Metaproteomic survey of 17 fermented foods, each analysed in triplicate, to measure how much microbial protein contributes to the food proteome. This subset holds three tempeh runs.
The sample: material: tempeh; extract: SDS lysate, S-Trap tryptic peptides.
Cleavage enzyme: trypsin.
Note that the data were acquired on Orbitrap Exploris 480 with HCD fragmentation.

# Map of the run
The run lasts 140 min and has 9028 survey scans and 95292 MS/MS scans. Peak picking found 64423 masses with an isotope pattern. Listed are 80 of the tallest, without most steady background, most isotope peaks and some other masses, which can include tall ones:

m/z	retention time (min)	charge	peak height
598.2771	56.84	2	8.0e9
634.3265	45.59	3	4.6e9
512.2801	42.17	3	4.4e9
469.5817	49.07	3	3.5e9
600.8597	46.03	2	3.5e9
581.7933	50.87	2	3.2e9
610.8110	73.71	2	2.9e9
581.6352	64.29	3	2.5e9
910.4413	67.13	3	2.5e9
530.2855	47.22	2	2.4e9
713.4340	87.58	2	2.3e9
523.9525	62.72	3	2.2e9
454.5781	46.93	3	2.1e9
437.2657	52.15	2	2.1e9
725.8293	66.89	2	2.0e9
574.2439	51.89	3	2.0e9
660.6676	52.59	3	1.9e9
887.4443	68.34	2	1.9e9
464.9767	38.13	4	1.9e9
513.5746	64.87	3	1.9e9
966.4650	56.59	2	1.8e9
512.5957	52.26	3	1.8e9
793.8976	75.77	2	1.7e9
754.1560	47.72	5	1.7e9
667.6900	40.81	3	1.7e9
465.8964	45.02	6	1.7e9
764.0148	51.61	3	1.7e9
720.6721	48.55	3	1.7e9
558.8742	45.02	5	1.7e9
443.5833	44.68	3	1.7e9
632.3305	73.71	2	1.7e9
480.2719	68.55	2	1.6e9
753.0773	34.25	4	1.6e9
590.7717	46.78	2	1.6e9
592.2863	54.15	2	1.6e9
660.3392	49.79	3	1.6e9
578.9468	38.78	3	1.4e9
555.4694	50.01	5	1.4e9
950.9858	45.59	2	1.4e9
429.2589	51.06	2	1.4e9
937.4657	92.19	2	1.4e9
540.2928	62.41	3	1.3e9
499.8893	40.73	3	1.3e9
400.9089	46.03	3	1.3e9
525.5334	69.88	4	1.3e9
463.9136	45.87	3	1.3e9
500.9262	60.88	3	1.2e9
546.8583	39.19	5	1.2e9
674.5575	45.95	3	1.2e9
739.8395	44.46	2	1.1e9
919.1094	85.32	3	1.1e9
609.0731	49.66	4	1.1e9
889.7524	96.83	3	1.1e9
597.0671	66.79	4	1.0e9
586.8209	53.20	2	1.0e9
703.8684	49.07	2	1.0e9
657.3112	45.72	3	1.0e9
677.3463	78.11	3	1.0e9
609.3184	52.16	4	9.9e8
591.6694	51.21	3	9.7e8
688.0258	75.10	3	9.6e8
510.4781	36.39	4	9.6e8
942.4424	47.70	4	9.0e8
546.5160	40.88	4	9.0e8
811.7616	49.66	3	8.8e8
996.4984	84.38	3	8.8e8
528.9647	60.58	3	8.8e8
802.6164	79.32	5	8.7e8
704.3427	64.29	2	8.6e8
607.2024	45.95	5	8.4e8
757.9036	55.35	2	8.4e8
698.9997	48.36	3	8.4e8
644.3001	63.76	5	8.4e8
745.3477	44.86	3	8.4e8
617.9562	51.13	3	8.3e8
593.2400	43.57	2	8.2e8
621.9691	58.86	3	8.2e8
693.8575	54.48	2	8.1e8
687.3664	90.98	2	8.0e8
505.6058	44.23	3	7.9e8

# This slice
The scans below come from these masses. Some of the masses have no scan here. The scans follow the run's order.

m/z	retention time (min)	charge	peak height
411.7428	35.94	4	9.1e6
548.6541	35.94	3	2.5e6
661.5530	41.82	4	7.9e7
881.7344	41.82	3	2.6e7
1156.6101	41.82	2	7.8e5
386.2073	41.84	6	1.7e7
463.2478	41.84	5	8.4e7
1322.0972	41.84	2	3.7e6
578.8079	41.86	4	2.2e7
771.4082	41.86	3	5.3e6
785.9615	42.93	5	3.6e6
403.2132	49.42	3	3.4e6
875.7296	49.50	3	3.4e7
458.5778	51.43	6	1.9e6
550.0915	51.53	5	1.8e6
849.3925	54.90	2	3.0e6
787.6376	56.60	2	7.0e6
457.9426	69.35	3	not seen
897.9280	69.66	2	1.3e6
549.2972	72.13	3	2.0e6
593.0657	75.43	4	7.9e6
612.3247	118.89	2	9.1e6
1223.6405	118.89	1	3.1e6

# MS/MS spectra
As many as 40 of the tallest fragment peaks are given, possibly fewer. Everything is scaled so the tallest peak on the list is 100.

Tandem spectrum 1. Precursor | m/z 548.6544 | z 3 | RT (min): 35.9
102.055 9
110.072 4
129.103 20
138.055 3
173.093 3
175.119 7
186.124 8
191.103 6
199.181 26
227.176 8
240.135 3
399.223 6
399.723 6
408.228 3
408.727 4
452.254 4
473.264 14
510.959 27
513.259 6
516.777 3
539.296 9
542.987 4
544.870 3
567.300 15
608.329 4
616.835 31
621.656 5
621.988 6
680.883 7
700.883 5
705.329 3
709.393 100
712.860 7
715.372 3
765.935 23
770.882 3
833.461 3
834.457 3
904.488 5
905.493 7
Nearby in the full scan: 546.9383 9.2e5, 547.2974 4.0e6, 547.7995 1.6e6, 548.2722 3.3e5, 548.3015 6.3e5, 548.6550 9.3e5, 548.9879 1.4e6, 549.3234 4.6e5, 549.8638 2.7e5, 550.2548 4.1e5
Ions assigned: 175.12 = y1 | 452.25 = y7^2+ | 516.78 = y8^2+ | 567.30 = y9^2+ | 616.84 = y10^2+ | 680.88 = y11^2+ | 709.39 = y12^2+ | 473.26 = y12^3+ | 765.94 = y13^2+ | 510.96 = y13^3+ | 227.18 = b2 | 700.88 = y12-NH3^2+ | 199.18 = a2 | 186.12 = int(GK) | 102.06 = immonium E
Best candidate: ILGKVTESEEVKRR
Reliability: 0.99

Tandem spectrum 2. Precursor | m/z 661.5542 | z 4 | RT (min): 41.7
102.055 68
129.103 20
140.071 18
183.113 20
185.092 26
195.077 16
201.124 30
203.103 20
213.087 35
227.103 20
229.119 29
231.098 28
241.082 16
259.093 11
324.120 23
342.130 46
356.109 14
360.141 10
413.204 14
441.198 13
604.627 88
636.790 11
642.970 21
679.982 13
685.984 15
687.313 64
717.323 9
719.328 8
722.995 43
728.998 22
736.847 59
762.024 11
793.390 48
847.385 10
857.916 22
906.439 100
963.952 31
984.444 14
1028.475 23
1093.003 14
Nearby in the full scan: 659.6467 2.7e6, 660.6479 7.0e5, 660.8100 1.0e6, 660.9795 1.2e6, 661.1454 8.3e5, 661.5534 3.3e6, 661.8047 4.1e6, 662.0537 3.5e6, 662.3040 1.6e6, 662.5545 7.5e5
Ions assigned: 719.33 = y5 | 847.39 = y6 | 984.44 = y7 | 636.79 = y9^2+ | 687.31 = y10^2+ | 736.85 = y11^2+ | 793.39 = y12^2+ | 857.92 = y13^2+ | 906.44 = y14^2+ | 604.63 = y14^3+ | 963.95 = y15^2+ | 642.97 = y15^3+ | 1028.48 = y16^2+ | 685.98 = y16^3+ | 1093.00 = y17^2+ | 729.00 = y17^3+ | 762.02 = y18^3+ | 231.10 = b2 | 360.14 = b3 | 213.09 = b2-H2O | 342.13 = b3-H2O | 441.20 = b4-H2O | 102.06 = a1 | 203.10 = a2 | 183.11 = int(VT-H2O) | 201.12 = int(VT) | 227.10 = int(PE) | 229.12 = int(EV) | 241.08 = int(EE-H2O) | 259.09 = int(EE)
Best candidate: ETEVEEDPELVTC[+57.0215]KHQC[+57.0215]QQQR
Reliability: 0.99

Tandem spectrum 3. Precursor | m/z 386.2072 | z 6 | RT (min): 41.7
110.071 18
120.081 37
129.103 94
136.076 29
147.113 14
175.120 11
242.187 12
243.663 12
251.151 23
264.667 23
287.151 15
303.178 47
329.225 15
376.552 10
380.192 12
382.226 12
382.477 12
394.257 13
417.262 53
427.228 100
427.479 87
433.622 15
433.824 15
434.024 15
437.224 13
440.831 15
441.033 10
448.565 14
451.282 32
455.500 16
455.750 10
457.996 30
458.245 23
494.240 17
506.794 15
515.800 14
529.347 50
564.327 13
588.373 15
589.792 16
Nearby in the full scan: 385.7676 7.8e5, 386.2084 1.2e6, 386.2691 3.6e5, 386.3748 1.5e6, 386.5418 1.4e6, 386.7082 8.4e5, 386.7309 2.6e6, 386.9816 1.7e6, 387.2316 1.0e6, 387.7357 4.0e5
Ions assigned: 175.12 = y1 | 303.18 = y3 | 264.67 = y5^2+ | 251.15 = b2 | 380.19 = b3 | 494.24 = b4 | 110.07 = immonium H | 120.08 = immonium F | 136.08 = immonium Y
Best candidate: LHENIARPSRADFYNPKAGR
Reliability: 0.90

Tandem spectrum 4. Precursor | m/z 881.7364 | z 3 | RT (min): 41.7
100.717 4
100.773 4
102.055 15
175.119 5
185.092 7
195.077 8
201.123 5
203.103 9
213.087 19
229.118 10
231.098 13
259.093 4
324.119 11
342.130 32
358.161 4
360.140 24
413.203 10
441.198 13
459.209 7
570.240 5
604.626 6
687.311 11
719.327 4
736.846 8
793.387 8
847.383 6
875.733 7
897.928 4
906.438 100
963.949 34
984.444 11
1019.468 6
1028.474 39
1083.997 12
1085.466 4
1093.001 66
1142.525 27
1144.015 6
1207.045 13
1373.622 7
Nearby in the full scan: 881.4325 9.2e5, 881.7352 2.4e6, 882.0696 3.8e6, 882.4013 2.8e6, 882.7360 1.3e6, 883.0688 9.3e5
The same neutral mass as scan 2, in a different charge state and at about the same time. The peaks in common include that scan's y7, y10^2+, y11^2+, y12^2+, y14^2+, y15^2+, y16^2+ and y17^2+.
Ions assigned: 175.12 = y1 | 719.33 = y5 | 847.38 = y6 | 984.44 = y7 | 1373.62 = y10 | 687.31 = y10^2+ | 736.85 = y11^2+ | 793.39 = y12^2+ | 906.44 = y14^2+ | 963.95 = y15^2+ | 1028.47 = y16^2+ | 1093.00 = y17^2+ | 1142.53 = y18^2+ | 1207.05 = y19^2+ | 231.10 = b2 | 360.14 = b3 | 459.21 = b4 | 897.93 = y14-NH3^2+ | 1019.47 = y16-H2O^2+ | 1084.00 = y17-H2O^2+ | 213.09 = b2-H2O | 342.13 = b3-H2O | 441.20 = b4-H2O | 570.24 = b5-H2O | 102.06 = a1 | 203.10 = a2 | 875.73 = parent-H2O^3+ | 201.12 = int(VT) | 229.12 = int(EV) | 259.09 = int(EE) | 358.16 = int(EVE)
Best candidate: ETEVEEDPELVTC[+57.0215]KHQC[+57.0215]QQQR
Reliability: 0.99

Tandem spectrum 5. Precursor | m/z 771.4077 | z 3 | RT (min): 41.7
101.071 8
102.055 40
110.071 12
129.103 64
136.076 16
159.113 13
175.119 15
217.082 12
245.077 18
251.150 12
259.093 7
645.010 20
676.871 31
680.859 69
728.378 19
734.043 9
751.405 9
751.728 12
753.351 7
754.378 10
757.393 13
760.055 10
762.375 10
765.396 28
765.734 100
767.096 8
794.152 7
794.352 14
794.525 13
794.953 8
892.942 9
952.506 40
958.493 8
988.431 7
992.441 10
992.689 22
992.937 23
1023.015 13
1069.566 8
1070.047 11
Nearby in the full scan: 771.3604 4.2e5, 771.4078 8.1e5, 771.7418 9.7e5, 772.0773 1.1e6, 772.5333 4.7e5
Ions assigned: 175.12 = y1 | 952.51 = y8 | 645.01 = y17^3+ | 251.15 = b2 | 680.86 = b12^2+ | 754.38 = b13^2+ | 892.94 = b15^2+ | 1069.57 = b19^2+ | 958.49 = y17-NH3^2+ | 1023.02 = y18-NH3^2+ | 765.40 = parent-H2O^3+ | 765.73 = parent-NH3^3+ | 102.06 = immonium E | 110.07 = immonium H | 136.08 = immonium Y
Best candidate: LHENIARPSRADFYNPKAGR
Reliability: 0.90

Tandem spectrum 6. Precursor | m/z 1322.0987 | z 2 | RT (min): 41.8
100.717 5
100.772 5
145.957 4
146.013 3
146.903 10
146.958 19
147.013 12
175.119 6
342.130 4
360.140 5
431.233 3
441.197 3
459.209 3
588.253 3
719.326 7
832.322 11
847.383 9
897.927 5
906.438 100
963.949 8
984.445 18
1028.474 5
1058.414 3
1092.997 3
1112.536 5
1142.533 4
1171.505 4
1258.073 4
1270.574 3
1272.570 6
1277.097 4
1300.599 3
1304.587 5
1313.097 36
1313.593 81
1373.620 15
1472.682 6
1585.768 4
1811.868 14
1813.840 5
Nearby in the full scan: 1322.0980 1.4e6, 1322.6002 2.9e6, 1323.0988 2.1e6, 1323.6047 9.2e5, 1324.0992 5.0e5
Same neutral mass as scan 4, at another charge and at about the same time. Shared peaks include that scan's y6, y7, y10, y14^2+, y15^2+, y16^2+, y17^2+ and y18^2+.
Ions assigned: 175.12 = y1 | 431.23 = y3 | 719.33 = y5 | 847.38 = y6 | 984.45 = y7 | 1112.54 = y8 | 1272.57 = y9 | 1373.62 = y10 | 1472.68 = y11 | 1585.77 = y12 | 1811.87 = y14 | 906.44 = y14^2+ | 963.95 = y15^2+ | 1028.47 = y16^2+ | 1093.00 = y17^2+ | 1142.53 = y18^2+ | 360.14 = b3 | 459.21 = b4 | 588.25 = b5 | 832.32 = b7 | 1058.41 = b9 | 1171.51 = b10 | 1270.57 = b11 | 897.93 = y14-NH3^2+ | 342.13 = b3-H2O | 441.20 = b4-H2O | 1313.10 = parent-H2O^2+ | 1313.59 = parent-NH3^2+
Best candidate: ETEVEEDPELVTC[+57.0215]KHQC[+57.0215]QQQR
Reliability: 0.99

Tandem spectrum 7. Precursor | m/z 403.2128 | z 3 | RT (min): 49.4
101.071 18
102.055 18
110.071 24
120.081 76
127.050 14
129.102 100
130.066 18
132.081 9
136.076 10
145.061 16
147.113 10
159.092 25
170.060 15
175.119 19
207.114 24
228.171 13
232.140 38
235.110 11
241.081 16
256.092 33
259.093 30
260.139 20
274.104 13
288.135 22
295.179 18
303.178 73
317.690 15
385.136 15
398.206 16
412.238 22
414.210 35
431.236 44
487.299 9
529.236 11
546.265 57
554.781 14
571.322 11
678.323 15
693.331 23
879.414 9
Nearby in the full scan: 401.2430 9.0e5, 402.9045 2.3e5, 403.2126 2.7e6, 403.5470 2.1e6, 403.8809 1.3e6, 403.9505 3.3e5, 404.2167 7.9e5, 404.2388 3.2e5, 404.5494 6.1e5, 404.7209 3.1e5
Ions assigned: no ion series assigned
Best candidate: unidentified

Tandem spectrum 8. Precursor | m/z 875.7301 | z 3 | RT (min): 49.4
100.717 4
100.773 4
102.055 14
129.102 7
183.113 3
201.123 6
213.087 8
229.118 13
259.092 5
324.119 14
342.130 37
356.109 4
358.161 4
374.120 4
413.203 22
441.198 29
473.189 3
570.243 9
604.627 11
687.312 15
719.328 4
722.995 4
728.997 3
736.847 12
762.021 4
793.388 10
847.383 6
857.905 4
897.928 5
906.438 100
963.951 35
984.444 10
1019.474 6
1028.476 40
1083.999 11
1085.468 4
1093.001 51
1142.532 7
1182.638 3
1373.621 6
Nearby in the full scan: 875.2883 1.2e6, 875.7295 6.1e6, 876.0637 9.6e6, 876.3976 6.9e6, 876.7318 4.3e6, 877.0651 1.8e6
Compared with scan 6, the neutral mass is about 18.01 Da lighter. Shared peaks include that scan's y6, y7, y10, y14^2+, y15^2+, y16^2+, y17^2+ and y18^2+. Moved by the same mass: that scan's b3 to 342.13, b4 to 441.20, b5 to 570.24.
Ions assigned: 719.33 = y5 | 847.38 = y6 | 984.44 = y7 | 1373.62 = y10 | 687.31 = y10^2+ | 736.85 = y11^2+ | 793.39 = y12^2+ | 857.91 = y13^2+ | 906.44 = y14^2+ | 963.95 = y15^2+ | 1028.48 = y16^2+ | 1093.00 = y17^2+ | 1142.53 = y18^2+ | 762.02 = y18^3+ | 213.09 = b2 | 342.13 = b3 | 441.20 = b4 | 570.24 = b5 | 897.93 = y14-NH3^2+ | 1019.47 = y16-H2O^2+ | 1084.00 = y17-H2O^2+ | 324.12 = b3-H2O | 102.06 = a1 | 413.20 = a4 | 183.11 = int(VT-H2O) | 201.12 = int(VT) | 229.12 = int(EV) | 259.09 = int(EE) | 356.11 = int(EED-H2O) | 358.16 = int(EVE) | 374.12 = int(EED) | 473.19 = int(VEED)
Best candidate: ET[-18.0106]EVEEDPELVTC[+57.0215]KHQC[+57.0215]QQQR
Reliability: 0.50
Alternatives: ETE[-18.0106]VEEDPELVTC[+57.0215]KHQC[+57.0215]QQQR [0.20]; E[-18.0106]TEVEEDPELVTC[+57.0215]KHQC[+57.0215]QQQR [0.20]
Positional isomers that this scan does not fully resolve.

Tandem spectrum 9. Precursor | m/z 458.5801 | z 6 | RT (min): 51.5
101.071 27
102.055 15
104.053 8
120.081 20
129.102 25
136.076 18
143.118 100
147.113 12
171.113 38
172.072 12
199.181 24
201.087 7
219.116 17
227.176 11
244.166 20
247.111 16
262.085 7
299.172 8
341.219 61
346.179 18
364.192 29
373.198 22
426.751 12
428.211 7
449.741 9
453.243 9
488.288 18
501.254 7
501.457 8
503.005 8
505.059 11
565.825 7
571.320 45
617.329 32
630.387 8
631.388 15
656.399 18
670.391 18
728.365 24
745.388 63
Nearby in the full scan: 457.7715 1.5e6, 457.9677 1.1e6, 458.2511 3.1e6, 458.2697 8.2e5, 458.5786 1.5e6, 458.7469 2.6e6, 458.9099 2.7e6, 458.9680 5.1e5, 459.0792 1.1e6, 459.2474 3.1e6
Ions assigned: 565.83 = y9^2+ | 745.39 = y12^2+ | 227.18 = b2 | 449.74 = y7-NH3^2+ | 199.18 = a2 | 101.07 = immonium Q | 102.06 = immonium E | 104.05 = immonium M | 136.08 = immonium Y
Best candidate: LLPEKGTPEYEEMVKSHQKAYLR
Reliability: 0.60
Alternatives: other [0.40]

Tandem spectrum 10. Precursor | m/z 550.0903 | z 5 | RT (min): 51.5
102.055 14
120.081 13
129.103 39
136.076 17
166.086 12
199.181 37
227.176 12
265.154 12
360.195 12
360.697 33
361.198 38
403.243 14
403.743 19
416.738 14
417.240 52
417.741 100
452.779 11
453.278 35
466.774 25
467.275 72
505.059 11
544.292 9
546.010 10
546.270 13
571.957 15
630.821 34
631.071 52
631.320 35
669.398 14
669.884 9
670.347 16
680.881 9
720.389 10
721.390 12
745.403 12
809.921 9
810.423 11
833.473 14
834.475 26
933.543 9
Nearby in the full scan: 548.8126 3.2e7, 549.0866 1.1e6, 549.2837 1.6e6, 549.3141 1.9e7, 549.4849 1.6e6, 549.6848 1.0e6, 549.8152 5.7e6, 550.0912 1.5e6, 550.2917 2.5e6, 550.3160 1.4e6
Ions assigned: 680.88 = y11^2+ | 745.40 = y12^2+ | 809.92 = y13^2+ | 227.18 = b2 | 199.18 = a2 | 102.06 = immonium E | 136.08 = immonium Y | 810.42 = y13^2+ iso1
Best candidate: LLPEKGTPEYEEMVKSHQKAYLR
Reliability: 0.60
Alternatives: other [0.40]

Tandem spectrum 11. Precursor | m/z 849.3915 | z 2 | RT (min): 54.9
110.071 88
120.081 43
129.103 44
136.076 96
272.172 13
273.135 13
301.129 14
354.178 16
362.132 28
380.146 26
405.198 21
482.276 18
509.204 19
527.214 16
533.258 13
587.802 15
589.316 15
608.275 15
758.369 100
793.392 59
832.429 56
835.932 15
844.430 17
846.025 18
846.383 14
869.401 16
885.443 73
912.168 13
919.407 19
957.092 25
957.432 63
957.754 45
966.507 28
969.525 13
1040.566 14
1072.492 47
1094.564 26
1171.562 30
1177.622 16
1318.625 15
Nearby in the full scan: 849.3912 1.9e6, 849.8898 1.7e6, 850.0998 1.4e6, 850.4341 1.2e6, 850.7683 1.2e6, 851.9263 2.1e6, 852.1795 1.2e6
Ions assigned: 405.20 = y3 | 533.26 = y4 | 758.37 = y6 | 1072.49 = y9 | 1171.56 = y10 | 1318.63 = y11 | 380.15 = b3 | 527.21 = b4 | 869.40 = y7-NH3 | 362.13 = b3-H2O | 509.20 = b4-H2O | 608.28 = b5-H2O | 354.18 = int(QPQ) | 482.28 = int(PQQK) | 120.08 = immonium F | 136.08 = immonium Y
Best candidate: ESYFVDAQPQQKEE
Reliability: 0.90

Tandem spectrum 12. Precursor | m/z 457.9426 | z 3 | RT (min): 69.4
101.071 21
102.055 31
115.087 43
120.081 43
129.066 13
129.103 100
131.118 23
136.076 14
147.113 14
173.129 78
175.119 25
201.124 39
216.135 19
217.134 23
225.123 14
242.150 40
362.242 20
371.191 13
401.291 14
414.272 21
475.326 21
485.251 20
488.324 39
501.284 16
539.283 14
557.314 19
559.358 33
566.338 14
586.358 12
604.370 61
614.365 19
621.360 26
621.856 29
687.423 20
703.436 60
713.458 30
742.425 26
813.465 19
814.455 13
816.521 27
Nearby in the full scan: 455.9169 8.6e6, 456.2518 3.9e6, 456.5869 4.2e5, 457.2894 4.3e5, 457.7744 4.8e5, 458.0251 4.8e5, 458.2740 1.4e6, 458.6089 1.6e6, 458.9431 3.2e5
Ions assigned: 175.12 = y1 | 401.29 = y3 | 488.32 = y4 | 559.36 = y5 | 687.42 = y7 | 501.28 = b4 | 614.37 = b5 | 742.43 = b7 | 813.47 = b8 | 242.15 = int(LAG) | 557.31 = int(PQFLA) | 101.07 = immonium Q | 120.08 = immonium F
Best candidate: KPQFLAGAASLLR
Reliability: 0.99

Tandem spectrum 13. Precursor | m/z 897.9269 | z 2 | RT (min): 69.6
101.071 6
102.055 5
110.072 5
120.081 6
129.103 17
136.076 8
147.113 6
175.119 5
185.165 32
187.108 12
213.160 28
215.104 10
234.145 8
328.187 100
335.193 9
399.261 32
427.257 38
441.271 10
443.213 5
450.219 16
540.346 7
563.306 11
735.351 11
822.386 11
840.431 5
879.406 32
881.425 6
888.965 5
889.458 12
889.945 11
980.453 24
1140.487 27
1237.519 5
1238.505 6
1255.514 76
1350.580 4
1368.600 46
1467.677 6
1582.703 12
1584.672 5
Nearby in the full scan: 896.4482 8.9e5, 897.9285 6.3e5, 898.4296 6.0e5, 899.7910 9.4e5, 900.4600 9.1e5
Ions assigned: 147.11 = y1 | 234.15 = y2 | 335.19 = y3 | 450.22 = y4 | 563.31 = y5 | 735.35 = y7 | 822.39 = y8 | 879.41 = y9 | 980.45 = y10 | 1140.49 = y11 | 1255.51 = y12 | 1368.60 = y13 | 1467.68 = y14 | 1582.70 = y15 | 213.16 = b2 | 328.19 = b3 | 427.26 = b4 | 129.10 = y1-H2O | 1350.58 = y13-H2O | 185.17 = a2 | 399.26 = a4 | 187.11 = int(DV-CO) | 215.10 = int(DV) | 441.27 = int(LDVI) | 443.21 = int(DVID)
Best candidate: VLDVIDC[+57.0215]TGSGDIDTSK
Reliability: 0.99

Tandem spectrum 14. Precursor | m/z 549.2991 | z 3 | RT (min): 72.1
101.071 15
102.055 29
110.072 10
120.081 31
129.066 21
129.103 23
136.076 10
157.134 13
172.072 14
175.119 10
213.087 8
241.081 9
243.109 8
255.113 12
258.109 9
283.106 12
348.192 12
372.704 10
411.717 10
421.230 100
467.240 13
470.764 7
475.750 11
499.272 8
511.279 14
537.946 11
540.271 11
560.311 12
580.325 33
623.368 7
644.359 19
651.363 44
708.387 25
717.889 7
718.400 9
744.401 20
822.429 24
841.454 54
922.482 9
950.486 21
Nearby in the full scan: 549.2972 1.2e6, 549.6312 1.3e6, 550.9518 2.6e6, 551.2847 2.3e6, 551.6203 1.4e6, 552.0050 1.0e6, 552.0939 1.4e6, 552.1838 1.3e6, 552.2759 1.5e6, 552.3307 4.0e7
Ions assigned: 175.12 = y1 | 744.40 = y6 | 372.70 = y6^2+ | 841.45 = y7 | 421.23 = y7^2+ | 470.76 = y8^2+ | 644.36 = y11^2+ | 717.89 = y12^2+ | 511.28 = y13^3+ | 348.19 = int(SFL) | 101.07 = immonium Q | 102.06 = immonium E | 120.08 = immonium F
Best candidate: NPFSFLVPPKESQR
Reliability: 0.90

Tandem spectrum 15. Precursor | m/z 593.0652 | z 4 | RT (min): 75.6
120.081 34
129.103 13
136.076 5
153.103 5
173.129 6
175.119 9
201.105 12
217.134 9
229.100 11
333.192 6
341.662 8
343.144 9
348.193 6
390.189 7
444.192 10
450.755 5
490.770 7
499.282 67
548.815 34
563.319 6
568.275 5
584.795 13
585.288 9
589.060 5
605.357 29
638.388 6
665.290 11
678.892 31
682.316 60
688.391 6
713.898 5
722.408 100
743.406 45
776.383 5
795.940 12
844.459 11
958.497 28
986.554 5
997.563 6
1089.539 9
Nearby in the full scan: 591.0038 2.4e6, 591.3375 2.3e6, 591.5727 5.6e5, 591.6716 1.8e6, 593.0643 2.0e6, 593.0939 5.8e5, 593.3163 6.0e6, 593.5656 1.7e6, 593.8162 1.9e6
Ions assigned: no ion series assigned
Best candidate: unidentified

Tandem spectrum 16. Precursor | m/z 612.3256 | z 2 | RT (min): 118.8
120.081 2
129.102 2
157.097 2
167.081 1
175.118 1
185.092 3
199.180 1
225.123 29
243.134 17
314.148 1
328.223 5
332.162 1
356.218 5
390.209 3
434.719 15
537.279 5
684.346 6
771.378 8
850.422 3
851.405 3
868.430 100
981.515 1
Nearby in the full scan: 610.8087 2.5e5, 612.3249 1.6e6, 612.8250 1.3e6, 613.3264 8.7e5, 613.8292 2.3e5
Ions assigned: 175.12 = y1 | 390.21 = y4 | 537.28 = y5 | 684.35 = y6 | 771.38 = y7 | 868.43 = y8 | 434.72 = y8^2+ | 981.52 = y9 | 243.13 = b2 | 356.22 = b3 | 850.42 = y8-H2O | 851.41 = y8-NH3 | 225.12 = b2-H2O | 328.22 = a3 | 157.10 = int(PS-CO) | 167.08 = int(PS-H2O) | 185.09 = int(PS) | 314.15 = int(PSF-H2O) | 332.16 = int(PSF) | 120.08 = immonium F
Best candidate: [+42.0106]-SLIPSFFGTGR
Reliability: 0.99

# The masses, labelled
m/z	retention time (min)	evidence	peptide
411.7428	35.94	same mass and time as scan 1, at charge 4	ILGKVTESEEVKRR
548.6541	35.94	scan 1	ILGKVTESEEVKRR
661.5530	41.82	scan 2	ETEVEEDPELVTC[+57.0215]KHQC[+57.0215]QQQR
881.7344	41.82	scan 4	ETEVEEDPELVTC[+57.0215]KHQC[+57.0215]QQQR
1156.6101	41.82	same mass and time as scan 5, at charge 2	LHENIARPSRADFYNPKAGR
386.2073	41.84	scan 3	LHENIARPSRADFYNPKAGR
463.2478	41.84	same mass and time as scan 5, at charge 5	LHENIARPSRADFYNPKAGR
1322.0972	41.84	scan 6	ETEVEEDPELVTC[+57.0215]KHQC[+57.0215]QQQR
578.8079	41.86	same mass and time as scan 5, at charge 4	LHENIARPSRADFYNPKAGR
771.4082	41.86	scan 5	LHENIARPSRADFYNPKAGR
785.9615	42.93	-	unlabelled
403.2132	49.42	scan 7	unlabelled
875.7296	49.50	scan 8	ET[-18.0106]EVEEDPELVTC[+57.0215]KHQC[+57.0215]QQQR (site uncertain)
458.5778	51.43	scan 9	LLPEKGTPEYEEMVKSHQKAYLR (uncertain)
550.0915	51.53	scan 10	LLPEKGTPEYEEMVKSHQKAYLR (uncertain)
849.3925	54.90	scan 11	ESYFVDAQPQQKEE
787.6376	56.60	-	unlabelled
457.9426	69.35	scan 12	KPQFLAGAASLLR
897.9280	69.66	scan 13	VLDVIDC[+57.0215]TGSGDIDTSK
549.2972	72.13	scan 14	NPFSFLVPPKESQR
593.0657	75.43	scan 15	unlabelled
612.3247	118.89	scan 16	[+42.0106]-SLIPSFFGTGR
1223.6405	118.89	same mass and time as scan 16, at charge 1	[+42.0106]-SLIPSFFGTGR